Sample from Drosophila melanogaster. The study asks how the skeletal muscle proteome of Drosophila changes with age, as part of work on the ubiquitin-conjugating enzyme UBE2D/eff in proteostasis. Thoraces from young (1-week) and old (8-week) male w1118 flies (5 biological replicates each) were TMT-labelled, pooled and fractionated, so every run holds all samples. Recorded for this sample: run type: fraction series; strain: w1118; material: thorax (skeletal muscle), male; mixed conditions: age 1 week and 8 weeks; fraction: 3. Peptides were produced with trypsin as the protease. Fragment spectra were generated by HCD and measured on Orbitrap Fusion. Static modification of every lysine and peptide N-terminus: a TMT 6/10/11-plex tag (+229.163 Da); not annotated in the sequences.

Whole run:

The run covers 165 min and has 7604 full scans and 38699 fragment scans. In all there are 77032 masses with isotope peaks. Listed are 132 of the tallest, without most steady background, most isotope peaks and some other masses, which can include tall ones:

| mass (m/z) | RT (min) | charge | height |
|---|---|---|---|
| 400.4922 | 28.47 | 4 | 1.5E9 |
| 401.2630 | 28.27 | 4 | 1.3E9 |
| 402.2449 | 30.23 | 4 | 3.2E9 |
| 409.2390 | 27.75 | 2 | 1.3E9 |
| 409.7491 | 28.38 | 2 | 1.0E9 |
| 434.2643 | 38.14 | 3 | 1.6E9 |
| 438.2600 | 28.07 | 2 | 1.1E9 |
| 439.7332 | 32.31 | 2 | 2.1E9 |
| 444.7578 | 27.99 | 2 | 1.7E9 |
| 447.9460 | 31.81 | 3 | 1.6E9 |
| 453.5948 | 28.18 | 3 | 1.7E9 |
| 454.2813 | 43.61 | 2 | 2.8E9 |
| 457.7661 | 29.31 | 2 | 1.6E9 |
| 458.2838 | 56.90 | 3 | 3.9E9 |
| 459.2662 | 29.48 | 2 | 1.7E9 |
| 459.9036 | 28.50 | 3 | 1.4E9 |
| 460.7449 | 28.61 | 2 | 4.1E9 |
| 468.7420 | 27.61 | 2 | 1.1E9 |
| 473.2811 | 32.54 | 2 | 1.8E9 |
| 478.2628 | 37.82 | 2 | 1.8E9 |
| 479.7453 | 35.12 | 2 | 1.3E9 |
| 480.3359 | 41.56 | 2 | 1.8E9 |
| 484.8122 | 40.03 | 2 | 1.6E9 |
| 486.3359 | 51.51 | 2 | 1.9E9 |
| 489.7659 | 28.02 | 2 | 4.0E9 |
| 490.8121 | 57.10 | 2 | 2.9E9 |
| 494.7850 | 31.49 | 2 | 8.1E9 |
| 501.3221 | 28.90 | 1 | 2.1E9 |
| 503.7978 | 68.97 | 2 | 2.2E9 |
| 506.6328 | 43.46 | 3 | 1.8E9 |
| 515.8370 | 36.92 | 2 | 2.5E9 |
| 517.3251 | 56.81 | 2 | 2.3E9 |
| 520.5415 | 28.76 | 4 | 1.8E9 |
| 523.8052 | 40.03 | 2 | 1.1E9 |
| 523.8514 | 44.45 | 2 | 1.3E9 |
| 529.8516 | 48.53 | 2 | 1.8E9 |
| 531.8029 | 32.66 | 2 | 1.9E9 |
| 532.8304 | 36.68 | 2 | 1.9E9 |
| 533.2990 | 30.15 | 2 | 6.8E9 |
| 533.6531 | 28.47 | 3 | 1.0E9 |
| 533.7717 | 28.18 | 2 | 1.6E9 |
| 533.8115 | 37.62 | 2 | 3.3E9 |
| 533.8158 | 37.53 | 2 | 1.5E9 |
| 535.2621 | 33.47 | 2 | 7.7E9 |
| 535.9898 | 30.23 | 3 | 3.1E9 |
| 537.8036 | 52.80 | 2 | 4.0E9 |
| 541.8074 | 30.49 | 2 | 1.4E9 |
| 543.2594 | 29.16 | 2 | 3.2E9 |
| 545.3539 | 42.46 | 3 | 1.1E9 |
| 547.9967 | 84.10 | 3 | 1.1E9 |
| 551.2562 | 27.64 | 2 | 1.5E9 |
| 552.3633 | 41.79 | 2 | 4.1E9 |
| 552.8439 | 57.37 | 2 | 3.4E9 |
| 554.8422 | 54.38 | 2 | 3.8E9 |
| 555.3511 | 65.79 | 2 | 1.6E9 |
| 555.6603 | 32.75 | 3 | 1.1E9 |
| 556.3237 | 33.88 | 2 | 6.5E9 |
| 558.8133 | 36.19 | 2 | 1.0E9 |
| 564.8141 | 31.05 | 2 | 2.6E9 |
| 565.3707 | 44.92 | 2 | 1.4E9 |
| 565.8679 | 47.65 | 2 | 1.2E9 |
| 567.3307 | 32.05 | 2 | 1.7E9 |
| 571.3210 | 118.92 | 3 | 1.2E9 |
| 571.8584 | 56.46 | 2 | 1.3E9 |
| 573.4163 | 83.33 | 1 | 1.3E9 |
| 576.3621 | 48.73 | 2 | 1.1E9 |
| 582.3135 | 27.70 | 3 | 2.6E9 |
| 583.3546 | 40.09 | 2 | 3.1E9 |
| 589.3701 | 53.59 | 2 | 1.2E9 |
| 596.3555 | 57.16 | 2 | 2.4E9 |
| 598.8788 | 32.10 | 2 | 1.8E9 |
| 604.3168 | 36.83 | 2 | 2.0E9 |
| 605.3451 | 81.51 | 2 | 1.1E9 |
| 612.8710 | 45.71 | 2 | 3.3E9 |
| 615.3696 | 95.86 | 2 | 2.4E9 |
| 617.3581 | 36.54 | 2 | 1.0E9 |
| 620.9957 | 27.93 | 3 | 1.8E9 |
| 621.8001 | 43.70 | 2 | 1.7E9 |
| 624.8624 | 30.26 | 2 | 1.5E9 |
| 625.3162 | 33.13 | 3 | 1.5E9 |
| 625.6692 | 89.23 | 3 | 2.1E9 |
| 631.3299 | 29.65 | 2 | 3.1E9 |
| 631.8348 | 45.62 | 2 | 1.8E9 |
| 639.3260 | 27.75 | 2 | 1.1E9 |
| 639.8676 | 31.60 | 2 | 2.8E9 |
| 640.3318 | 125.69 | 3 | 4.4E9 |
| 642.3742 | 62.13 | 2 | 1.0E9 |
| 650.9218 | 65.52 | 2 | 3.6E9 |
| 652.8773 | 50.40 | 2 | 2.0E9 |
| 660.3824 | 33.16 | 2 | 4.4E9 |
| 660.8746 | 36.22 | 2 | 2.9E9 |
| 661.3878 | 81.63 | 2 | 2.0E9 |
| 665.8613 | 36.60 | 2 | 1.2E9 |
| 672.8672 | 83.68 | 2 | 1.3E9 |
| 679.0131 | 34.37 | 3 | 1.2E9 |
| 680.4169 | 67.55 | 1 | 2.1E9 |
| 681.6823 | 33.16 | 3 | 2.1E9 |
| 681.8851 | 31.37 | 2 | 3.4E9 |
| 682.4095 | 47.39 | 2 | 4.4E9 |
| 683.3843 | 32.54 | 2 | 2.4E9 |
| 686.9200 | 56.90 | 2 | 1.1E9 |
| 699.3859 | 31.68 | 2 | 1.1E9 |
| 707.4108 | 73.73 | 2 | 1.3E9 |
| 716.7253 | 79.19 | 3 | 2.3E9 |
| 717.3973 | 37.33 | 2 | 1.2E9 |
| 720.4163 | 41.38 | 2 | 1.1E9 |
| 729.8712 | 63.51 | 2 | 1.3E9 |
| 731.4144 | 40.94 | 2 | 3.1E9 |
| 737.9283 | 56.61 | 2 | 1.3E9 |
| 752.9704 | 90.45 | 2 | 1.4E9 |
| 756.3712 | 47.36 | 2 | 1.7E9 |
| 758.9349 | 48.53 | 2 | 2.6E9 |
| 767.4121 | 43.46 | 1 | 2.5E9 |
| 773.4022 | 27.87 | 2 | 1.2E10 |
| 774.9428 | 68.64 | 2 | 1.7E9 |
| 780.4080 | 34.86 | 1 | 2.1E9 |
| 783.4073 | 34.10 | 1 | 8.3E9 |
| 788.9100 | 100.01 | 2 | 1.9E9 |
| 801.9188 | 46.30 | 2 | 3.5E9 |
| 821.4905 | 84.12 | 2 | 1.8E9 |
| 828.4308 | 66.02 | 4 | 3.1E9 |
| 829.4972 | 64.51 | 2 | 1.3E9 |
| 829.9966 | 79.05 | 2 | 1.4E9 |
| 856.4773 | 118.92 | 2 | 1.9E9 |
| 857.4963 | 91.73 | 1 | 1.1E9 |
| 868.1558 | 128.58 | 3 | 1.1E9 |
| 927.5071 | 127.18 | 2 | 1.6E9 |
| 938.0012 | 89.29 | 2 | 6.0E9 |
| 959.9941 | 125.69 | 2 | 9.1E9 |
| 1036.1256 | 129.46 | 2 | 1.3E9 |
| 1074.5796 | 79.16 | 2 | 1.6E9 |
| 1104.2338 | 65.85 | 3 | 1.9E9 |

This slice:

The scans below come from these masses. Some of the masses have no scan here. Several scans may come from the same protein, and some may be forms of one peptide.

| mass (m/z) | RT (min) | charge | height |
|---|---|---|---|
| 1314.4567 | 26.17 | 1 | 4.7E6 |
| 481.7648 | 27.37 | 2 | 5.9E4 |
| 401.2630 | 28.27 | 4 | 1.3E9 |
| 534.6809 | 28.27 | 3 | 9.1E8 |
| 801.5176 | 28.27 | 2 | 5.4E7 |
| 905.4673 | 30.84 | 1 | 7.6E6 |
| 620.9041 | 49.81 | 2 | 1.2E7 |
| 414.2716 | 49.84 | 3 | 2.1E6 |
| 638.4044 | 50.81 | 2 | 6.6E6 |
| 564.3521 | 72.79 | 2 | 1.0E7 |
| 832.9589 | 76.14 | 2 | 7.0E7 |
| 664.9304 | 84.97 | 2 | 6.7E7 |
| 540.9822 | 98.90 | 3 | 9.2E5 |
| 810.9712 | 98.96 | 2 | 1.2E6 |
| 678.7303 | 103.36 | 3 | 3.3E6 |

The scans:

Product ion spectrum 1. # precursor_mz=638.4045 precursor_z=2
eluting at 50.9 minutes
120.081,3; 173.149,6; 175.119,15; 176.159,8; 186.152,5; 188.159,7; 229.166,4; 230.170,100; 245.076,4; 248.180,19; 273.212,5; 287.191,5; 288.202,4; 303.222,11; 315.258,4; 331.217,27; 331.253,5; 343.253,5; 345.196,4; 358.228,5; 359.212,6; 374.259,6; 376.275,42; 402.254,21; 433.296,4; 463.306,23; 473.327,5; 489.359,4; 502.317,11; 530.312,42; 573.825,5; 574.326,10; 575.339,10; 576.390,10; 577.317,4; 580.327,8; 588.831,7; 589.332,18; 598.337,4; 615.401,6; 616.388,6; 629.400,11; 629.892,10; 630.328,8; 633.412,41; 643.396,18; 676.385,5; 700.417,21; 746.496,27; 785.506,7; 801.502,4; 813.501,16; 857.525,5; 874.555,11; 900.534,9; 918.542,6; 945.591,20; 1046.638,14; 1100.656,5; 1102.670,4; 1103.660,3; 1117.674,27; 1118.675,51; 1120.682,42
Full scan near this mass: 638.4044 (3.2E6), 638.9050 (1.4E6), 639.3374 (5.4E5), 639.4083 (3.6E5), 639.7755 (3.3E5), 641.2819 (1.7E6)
Call: TAQLGLSK, 0.99
From: MIP04163p (Mitf, C3KGP2)
Labelled peaks: 230.170 is cleaved tag | 303.222 is a(1) | 331.217 is b(1) | 374.259 is a(2) | 376.275 is y(1) | 402.254 is b(2) | 463.306 is y(2) | 502.317 is a(3) | 530.312 is b(3) | 576.390 is y(3) | 615.401 is y(4)-H2O | 616.388 is y(4)-NH3 | 629.400 is prec-H2O^2+ | 629.892 is prec-NH3^2+ | 633.412 is y(4) | 643.396 is b(4) | 700.417 is b(5) | 746.496 is y(5) | 785.506 is a(6) | 813.501 is b(6) | 857.525 is y(6)-NH3 | 874.555 is y(6) | 900.534 is b(7) | 945.591 is y(7)

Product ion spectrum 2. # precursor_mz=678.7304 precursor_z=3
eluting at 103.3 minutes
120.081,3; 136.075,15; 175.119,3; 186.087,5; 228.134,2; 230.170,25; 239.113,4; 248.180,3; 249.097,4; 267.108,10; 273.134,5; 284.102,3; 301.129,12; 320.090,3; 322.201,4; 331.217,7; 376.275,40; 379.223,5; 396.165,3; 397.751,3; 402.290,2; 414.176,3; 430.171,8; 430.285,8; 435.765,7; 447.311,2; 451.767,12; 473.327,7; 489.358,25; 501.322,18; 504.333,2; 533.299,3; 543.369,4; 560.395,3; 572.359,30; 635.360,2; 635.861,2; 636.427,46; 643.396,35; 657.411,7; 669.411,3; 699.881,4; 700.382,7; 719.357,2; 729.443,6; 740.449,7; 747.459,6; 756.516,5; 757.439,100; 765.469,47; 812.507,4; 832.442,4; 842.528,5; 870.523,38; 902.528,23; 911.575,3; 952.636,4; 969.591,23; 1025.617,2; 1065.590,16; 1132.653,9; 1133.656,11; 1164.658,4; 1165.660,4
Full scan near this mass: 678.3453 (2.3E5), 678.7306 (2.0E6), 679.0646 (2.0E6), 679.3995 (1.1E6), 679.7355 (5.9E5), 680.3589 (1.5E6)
Call: TVAAANIVYHEFLK, 0.99
From: Protein retinal degeneration B (rdgB, P43125)
Labelled peaks: 120.081 is immonium F | 136.075 is immonium Y | 186.087 is int(AN) | 228.134 is int(NI) | 230.170 is cleaved tag | 239.113 is int(HE-CO) | 249.097 is int(HE-H2O) | 267.108 is int(HE) | 273.134 is int(YH-CO) | 301.129 is int(YH) | 331.217 is b(1) | 376.275 is y(1) | 396.165 is int(HEF-H2O) | 402.290 is a(2) | 414.176 is int(HEF) | 430.171 is int(YHE) | 430.285 is b(2) | 451.767 is y(5)^2+ | 473.327 is a(3) | 489.358 is y(2) | 501.322 is b(3) | 533.299 is y(6)^2+ | 572.359 is b(4) | 635.360 is b(10)^2+ | 635.861 is b(10)^2+ isotope | 636.427 is y(3) | 643.396 is b(5) | 699.881 is b(11)^2+ | 700.382 is b(11)^2+ isotope | 729.443 is a(6) | 747.459 is y(4)-H2O | 757.439 is b(6) | 765.469 is y(4) | 842.528 is a(7) | 870.523 is b(7) | 902.528 is y(5) | 969.591 is b(8) | 1065.590 is y(6) | 1132.653 is b(9) | 1133.656 is b(9) isotope | 1164.658 is y(7) | 1165.660 is y(7) isotope

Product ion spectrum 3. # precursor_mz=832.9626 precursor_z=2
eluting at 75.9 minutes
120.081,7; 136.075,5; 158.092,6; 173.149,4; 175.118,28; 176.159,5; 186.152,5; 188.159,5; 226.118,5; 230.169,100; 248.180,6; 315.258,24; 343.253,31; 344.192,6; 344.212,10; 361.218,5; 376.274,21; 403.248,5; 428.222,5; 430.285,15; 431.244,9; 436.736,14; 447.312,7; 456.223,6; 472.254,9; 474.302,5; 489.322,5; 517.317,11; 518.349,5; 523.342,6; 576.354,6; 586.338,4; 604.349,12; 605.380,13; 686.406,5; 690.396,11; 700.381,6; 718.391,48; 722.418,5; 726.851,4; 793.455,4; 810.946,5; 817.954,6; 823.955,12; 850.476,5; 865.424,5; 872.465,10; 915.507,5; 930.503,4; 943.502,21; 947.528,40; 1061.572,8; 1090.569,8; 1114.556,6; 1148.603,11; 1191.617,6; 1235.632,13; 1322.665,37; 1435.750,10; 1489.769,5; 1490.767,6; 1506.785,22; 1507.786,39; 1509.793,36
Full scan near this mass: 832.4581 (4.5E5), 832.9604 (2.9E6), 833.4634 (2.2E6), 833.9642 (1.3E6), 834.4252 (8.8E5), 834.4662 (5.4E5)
Call: LSSSNPGAFTLSVR, 0.99
From: Tyrosine-protein phosphatase corkscrew (csw, P29349)
Labelled peaks: 120.081 is immonium F | 158.092 is y(1)-NH3 | 175.118 is y(1) | 226.118 is int(PGA) | 230.169 is cleaved tag | 315.258 is a(1) | 343.253 is b(1) | 344.192 is y(3)-NH3 | 361.218 is y(3) | 430.285 is b(2) | 474.302 is y(4) | 489.322 is a(3) | 517.317 is b(3) | 576.354 is a(4) | 586.338 is b(4)-H2O | 604.349 is b(4) | 690.396 is a(5) | 700.381 is b(5)-H2O | 718.391 is b(5) | 722.418 is y(6) | 793.455 is y(7) | 823.955 is prec-H2O^2+ | 850.476 is y(8) | 872.465 is b(7) | 915.507 is a(8) | 930.503 is y(9)-NH3 | 943.502 is b(8) | 947.528 is y(9) | 1061.572 is y(10) | 1090.569 is b(9) | 1148.603 is y(11) | 1191.617 is b(10) | 1235.632 is y(12) | 1322.665 is y(13)

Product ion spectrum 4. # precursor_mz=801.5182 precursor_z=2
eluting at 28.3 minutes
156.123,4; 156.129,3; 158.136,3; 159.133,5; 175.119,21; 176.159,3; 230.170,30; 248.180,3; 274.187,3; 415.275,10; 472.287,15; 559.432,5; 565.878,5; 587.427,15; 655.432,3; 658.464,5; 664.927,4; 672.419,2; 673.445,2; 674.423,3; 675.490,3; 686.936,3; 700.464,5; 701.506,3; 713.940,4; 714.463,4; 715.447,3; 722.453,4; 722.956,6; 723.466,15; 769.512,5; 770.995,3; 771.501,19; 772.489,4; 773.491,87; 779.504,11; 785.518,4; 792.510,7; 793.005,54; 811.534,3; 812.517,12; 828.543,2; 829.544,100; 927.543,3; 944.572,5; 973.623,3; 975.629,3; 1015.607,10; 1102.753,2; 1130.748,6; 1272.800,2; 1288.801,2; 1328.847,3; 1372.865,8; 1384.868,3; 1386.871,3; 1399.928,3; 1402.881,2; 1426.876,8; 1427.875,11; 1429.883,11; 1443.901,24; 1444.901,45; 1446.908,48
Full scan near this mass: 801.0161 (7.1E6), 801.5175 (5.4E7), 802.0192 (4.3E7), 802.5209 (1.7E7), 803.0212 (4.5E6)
Call: KADKPTVR, 0.99
From: NADH dehydrogenase [ubiquinone] iron-sulfur protein 3, mitochondrial (ND-30, Q9VZU4)
Labelled peaks: 175.119 is y(1) | 230.170 is cleaved tag | 274.187 is y(2) | 415.275 is y(5)^2+ | 472.287 is y(4) | 559.432 is a(1) | 565.878 is b(4)^2+ | 587.427 is b(1) | 655.432 is int(KPTV) | 658.464 is b(2) | 664.927 is b(6)^2+ | 714.463 is b(7)^2+ | 773.491 is b(3) | 792.510 is prec-H2O^2+ | 793.005 is prec-NH3^2+ | 811.534 is y(5)-H2O | 812.517 is y(5)-NH3 | 829.544 is y(5) | 927.543 is y(6)-NH3 | 944.572 is y(6) | 1015.607 is y(7) | 1102.753 is a(4) | 1130.748 is b(4) | 1328.847 is b(6)

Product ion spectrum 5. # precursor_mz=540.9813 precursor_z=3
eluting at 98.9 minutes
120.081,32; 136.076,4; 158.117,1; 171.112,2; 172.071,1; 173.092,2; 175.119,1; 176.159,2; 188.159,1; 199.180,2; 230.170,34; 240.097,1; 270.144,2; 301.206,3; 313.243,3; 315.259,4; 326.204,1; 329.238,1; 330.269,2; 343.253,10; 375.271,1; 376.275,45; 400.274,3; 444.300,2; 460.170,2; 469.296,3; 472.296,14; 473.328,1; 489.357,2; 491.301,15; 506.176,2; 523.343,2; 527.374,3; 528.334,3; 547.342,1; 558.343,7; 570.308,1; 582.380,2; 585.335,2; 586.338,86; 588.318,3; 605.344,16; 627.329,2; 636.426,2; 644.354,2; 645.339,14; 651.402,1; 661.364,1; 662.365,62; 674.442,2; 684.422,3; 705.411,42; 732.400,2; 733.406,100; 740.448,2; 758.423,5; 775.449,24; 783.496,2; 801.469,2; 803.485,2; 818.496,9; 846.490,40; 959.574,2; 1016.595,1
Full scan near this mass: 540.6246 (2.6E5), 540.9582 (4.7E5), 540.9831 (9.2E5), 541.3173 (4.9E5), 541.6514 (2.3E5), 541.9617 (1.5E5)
Call: IENFLIGNDK, 0.99
From: Cyclin-G-associated kinase (aux, Q9VMY8)
Labelled peaks: 120.081 is immonium F | 171.112 is int(IG) | 172.071 is int(GN) | 230.170 is cleaved tag | 315.259 is a(1) | 343.253 is b(1) | 376.275 is y(1) | 444.300 is a(2) | 472.296 is b(2) | 491.301 is y(2) | 558.343 is a(3) | 586.338 is b(3) | 588.318 is y(3)-NH3 | 605.344 is y(3) | 644.354 is y(4)-H2O | 645.339 is y(4)-NH3 | 662.365 is y(4) | 705.411 is a(4) | 733.406 is b(4) | 758.423 is y(5)-NH3 | 775.449 is y(5) | 818.496 is a(5) | 846.490 is b(5) | 959.574 is b(6) | 1016.595 is b(7)

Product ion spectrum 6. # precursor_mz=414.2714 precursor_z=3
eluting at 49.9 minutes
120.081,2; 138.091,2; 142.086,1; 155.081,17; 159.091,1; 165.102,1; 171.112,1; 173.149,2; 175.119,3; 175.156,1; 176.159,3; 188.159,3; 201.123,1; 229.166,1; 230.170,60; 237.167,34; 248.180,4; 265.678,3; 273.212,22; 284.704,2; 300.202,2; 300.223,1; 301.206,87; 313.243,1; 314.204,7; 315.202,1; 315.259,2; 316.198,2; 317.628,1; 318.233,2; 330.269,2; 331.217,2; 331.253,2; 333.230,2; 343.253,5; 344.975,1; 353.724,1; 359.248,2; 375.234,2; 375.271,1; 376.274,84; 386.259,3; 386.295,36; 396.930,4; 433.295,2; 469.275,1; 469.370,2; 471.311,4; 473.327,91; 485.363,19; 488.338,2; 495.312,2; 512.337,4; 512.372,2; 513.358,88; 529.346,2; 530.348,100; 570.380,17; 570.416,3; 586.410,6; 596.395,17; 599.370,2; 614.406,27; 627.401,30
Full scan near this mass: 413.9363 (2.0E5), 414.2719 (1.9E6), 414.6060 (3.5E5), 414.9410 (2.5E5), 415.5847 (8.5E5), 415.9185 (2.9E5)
Call: AIVTPGPK, 0.85
From: Uncharacterized protein, isoform B (Dmel\CG4467, Q0KI25)
Labelled peaks: 155.081 is int(PG) | 201.123 is int(VT) | 230.170 is cleaved tag | 237.167 is y(2)^2+ | 265.678 is y(3)^2+ | 273.212 is a(1) | 301.206 is b(1) | 314.204 is y(4)^2+ | 359.248 is y(1)-NH3 | 376.274 is y(1) | 386.295 is a(2) | 473.327 is y(2) | 485.363 is a(3) | 512.337 is y(3)-H2O | 513.358 is b(3) | 530.348 is y(3) | 586.410 is a(4) | 596.395 is b(4)-H2O | 614.406 is b(4) | 627.401 is y(4)

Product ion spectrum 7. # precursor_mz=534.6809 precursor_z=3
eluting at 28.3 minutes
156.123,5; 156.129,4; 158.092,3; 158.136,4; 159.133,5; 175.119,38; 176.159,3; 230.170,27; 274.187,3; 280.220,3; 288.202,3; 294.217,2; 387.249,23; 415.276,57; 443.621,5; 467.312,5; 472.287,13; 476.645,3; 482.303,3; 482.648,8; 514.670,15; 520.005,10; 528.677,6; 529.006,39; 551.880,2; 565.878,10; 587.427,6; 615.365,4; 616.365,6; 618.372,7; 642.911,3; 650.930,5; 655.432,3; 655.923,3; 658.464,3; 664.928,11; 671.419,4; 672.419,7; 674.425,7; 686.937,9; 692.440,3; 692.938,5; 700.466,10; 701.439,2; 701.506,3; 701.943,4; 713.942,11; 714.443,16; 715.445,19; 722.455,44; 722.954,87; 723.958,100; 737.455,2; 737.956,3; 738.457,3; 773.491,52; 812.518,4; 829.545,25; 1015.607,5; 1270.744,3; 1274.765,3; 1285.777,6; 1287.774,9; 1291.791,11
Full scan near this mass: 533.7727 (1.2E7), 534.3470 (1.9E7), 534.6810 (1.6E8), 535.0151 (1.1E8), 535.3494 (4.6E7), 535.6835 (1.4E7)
The same neutral mass as scan 4, at another charge and at about the same time. Recurring here: scan 4's b(4)^2+, b(6)^2+, y(1), y(2), y(4), y(5), y(5)^2+ and y(7).
Call: KADKPTVR, 0.99
From: NADH dehydrogenase [ubiquinone] iron-sulfur protein 3, mitochondrial (ND-30, Q9VZU4)
Labelled peaks: 158.092 is y(1)-NH3 | 175.119 is y(1) | 230.170 is cleaved tag | 274.187 is y(2) | 294.217 is b(1)^2+ | 387.249 is b(3)^2+ | 415.276 is y(5)^2+ | 472.287 is y(4) | 528.677 is prec-H2O^3+ | 529.006 is prec-NH3^3+ | 565.878 is b(4)^2+ | 587.427 is b(1) | 655.432 is int(KPTV) | 655.923 is b(6)-H2O^2+ | 658.464 is b(2) | 664.928 is b(6)^2+ | 773.491 is b(3) | 812.518 is y(5)-NH3 | 829.545 is y(5) | 1015.607 is y(7)

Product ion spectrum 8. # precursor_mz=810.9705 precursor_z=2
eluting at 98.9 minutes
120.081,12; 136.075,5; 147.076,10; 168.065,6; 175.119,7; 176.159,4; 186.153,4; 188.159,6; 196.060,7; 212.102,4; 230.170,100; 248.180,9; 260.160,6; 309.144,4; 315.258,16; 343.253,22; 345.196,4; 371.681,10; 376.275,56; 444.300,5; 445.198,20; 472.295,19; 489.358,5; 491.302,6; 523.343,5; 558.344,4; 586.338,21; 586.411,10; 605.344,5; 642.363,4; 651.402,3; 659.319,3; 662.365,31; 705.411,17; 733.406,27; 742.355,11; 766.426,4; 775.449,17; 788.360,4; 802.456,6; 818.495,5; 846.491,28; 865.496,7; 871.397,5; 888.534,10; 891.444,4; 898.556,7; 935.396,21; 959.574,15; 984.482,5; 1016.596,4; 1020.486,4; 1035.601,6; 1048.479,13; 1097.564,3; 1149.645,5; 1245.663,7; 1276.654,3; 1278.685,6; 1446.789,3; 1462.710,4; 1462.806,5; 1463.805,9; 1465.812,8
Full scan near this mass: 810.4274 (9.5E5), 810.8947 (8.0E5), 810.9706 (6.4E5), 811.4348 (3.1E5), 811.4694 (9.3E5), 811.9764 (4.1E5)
Same neutral mass as scan 5, in a different charge state and at about the same time. The peaks in common include that scan's b(5), b(6), b(7), y(1), y(2), y(3), y(4) and y(5).
Call: IENFLIGNDK, 0.99
From: Cyclin-G-associated kinase (aux, Q9VMY8)
Labelled peaks: 120.081 is immonium F | 230.170 is cleaved tag | 315.258 is a(1) | 343.253 is b(1) | 376.275 is y(1) | 444.300 is a(2) | 472.295 is b(2) | 491.302 is y(2) | 558.344 is a(3) | 586.338 is b(3) | 605.344 is y(3) | 662.365 is y(4) | 705.411 is a(4) | 733.406 is b(4) | 775.449 is y(5) | 802.456 is prec-NH3^2+ | 818.495 is a(5) | 846.491 is b(5) | 888.534 is y(6) | 959.574 is b(6) | 1016.596 is b(7) | 1035.601 is y(7) | 1149.645 is y(8) | 1245.663 is b(9) | 1278.685 is y(9)

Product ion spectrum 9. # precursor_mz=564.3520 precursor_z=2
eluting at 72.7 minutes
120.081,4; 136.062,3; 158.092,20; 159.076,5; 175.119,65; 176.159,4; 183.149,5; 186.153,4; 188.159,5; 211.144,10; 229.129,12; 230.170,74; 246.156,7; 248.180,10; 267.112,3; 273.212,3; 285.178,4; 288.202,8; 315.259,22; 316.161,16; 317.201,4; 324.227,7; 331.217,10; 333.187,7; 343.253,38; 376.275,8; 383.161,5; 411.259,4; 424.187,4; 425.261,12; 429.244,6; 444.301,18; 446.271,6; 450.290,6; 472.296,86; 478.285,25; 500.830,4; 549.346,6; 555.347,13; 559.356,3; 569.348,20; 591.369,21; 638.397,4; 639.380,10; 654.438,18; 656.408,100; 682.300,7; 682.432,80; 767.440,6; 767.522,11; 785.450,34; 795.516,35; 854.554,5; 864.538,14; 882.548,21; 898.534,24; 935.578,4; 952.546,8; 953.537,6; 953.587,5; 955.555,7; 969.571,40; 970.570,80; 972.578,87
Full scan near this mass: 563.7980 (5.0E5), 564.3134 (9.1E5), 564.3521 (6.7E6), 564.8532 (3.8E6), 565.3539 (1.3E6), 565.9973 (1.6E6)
Call: LEPLLSAR, 0.99
From: Protein retinal degeneration B (rdgB, P43125)
Labelled peaks: 158.092 is y(1)-NH3 | 159.076 is int(SA) | 175.119 is y(1) | 183.149 is int(PL-CO) | 211.144 is int(PL) | 229.129 is y(2)-NH3 | 230.170 is cleaved tag | 246.156 is y(2) | 315.259 is a(1) | 316.161 is y(3)-NH3 | 324.227 is int(PLL) | 333.187 is y(3) | 343.253 is b(1) | 411.259 is int(PLLS) | 429.244 is y(4)-NH3 | 444.301 is a(2) | 446.271 is y(4) | 472.296 is b(2) | 555.347 is prec-H2O^2+ | 559.356 is y(5) | 569.348 is b(3) | 638.397 is y(6)-H2O | 639.380 is y(6)-NH3 | 654.438 is a(4) | 656.408 is y(6) | 682.432 is b(4) | 767.440 is y(7)-H2O | 767.522 is a(5) | 785.450 is y(7) | 795.516 is b(5) | 854.554 is a(6) | 864.538 is b(6)-H2O | 882.548 is b(6) | 935.578 is b(7)-H2O | 953.587 is b(7)

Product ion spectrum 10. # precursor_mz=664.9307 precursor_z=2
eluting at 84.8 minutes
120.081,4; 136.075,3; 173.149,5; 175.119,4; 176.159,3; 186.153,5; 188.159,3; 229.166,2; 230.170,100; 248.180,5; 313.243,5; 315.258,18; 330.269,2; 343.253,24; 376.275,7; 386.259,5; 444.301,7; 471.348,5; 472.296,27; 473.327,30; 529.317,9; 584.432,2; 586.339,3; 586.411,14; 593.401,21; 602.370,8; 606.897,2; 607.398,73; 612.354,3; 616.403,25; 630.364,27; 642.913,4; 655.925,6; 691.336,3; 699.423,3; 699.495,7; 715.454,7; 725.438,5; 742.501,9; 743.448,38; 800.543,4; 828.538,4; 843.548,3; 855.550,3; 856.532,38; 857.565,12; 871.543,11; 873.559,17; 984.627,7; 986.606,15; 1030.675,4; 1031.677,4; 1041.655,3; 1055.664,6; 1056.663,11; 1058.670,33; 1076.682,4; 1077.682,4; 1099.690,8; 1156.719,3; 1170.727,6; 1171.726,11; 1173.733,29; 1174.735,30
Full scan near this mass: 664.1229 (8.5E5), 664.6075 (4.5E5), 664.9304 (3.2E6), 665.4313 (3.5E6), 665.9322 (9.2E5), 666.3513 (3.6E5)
Call: LEGTLLPK, 0.55; else ELGTLLPK, 0.15
These differ by one swap of neighbours.
Labelled peaks (best match): 230.170 is cleaved tag | 315.258 is a(1) | 343.253 is b(1) | 376.275 is y(1) | 444.301 is a(2) | 472.296 is b(2) | 473.327 is y(2) | 529.317 is b(3) | 586.411 is y(3) | 602.370 is a(4) | 612.354 is b(4)-H2O | 630.364 is b(4) | 655.925 is prec-H2O^2+ | 699.495 is y(4) | 715.454 is a(5) | 725.438 is b(5)-H2O | 743.448 is b(5) | 800.543 is y(5) | 828.538 is a(6) | 856.532 is b(6) | 857.565 is y(6) | 986.606 is y(7)

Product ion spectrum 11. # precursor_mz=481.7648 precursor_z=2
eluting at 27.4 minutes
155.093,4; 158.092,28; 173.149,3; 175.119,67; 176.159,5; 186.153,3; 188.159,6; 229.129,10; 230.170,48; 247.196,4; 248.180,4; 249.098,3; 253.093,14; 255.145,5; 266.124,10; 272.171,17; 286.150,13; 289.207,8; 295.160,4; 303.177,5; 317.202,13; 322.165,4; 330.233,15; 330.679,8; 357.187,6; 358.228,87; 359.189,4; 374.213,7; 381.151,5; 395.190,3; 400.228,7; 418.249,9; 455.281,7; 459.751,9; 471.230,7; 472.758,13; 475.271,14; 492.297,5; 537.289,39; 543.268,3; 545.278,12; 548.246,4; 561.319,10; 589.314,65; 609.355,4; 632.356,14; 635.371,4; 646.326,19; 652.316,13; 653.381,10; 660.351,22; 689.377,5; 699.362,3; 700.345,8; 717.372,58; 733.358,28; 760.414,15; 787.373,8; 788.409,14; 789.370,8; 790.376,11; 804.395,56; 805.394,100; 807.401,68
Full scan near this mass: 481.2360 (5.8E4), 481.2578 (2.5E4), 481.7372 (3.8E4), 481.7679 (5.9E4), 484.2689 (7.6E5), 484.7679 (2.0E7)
Call: STGNAGAR, 0.99
From: Superoxide dismutase [Cu-Zn] (Sod1, P61851)
Labelled peaks: 158.092 is y(1)-NH3 | 175.119 is y(1) | 229.129 is y(2)-NH3 | 230.170 is cleaved tag | 286.150 is y(3)-NH3 | 289.207 is a(1) | 303.177 is y(3) | 317.202 is b(1) | 357.187 is y(4)-NH3 | 374.213 is y(4) | 418.249 is b(2) | 471.230 is y(5)-NH3 | 472.758 is prec-H2O^2+ | 475.271 is b(3) | 545.278 is y(6) | 561.319 is a(4) | 589.314 is b(4) | 632.356 is a(5) | 646.326 is y(7) | 660.351 is b(5) | 689.377 is a(6) | 699.362 is b(6)-H2O | 700.345 is b(6)-NH3 | 717.372 is b(6) | 760.414 is a(7) | 788.409 is b(7)

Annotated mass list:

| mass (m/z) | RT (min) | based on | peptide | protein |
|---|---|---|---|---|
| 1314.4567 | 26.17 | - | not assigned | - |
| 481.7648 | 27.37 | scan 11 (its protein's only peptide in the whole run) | STGNAGAR | Sod1 (rests on one peptide) |
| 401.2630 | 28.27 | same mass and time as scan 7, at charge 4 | KADKPTVR | ND-30 |
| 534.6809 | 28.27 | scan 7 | KADKPTVR | ND-30 |
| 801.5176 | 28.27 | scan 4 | KADKPTVR | ND-30 |
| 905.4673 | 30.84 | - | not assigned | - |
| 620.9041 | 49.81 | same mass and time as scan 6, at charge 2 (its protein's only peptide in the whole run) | AIVTPGPK | Uncharacterized protein, isoform B (Q0KI25) (rests on one peptide) |
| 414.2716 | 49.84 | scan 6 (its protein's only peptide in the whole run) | AIVTPGPK | Uncharacterized protein, isoform B (Q0KI25) (rests on one peptide) |
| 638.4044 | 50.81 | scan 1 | TAQLGLSK | Mitf |
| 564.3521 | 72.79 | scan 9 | LEPLLSAR | rdgB |
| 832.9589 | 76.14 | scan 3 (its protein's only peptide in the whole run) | LSSSNPGAFTLSVR | csw (rests on one peptide) |
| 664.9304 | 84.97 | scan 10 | LEGTLLPK (uncertain) | - |
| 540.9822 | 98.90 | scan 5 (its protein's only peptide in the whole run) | IENFLIGNDK | aux (rests on one peptide) |
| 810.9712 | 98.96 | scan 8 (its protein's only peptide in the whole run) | IENFLIGNDK | aux (rests on one peptide) |
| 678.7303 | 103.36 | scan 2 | TVAAANIVYHEFLK | rdgB |

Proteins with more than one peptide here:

- Scans 2 and 9: 2 peptides of Protein retinal degeneration B (rdgB, P43125). These scans cover residues 614-627 and 782-789 of its 1259 residues.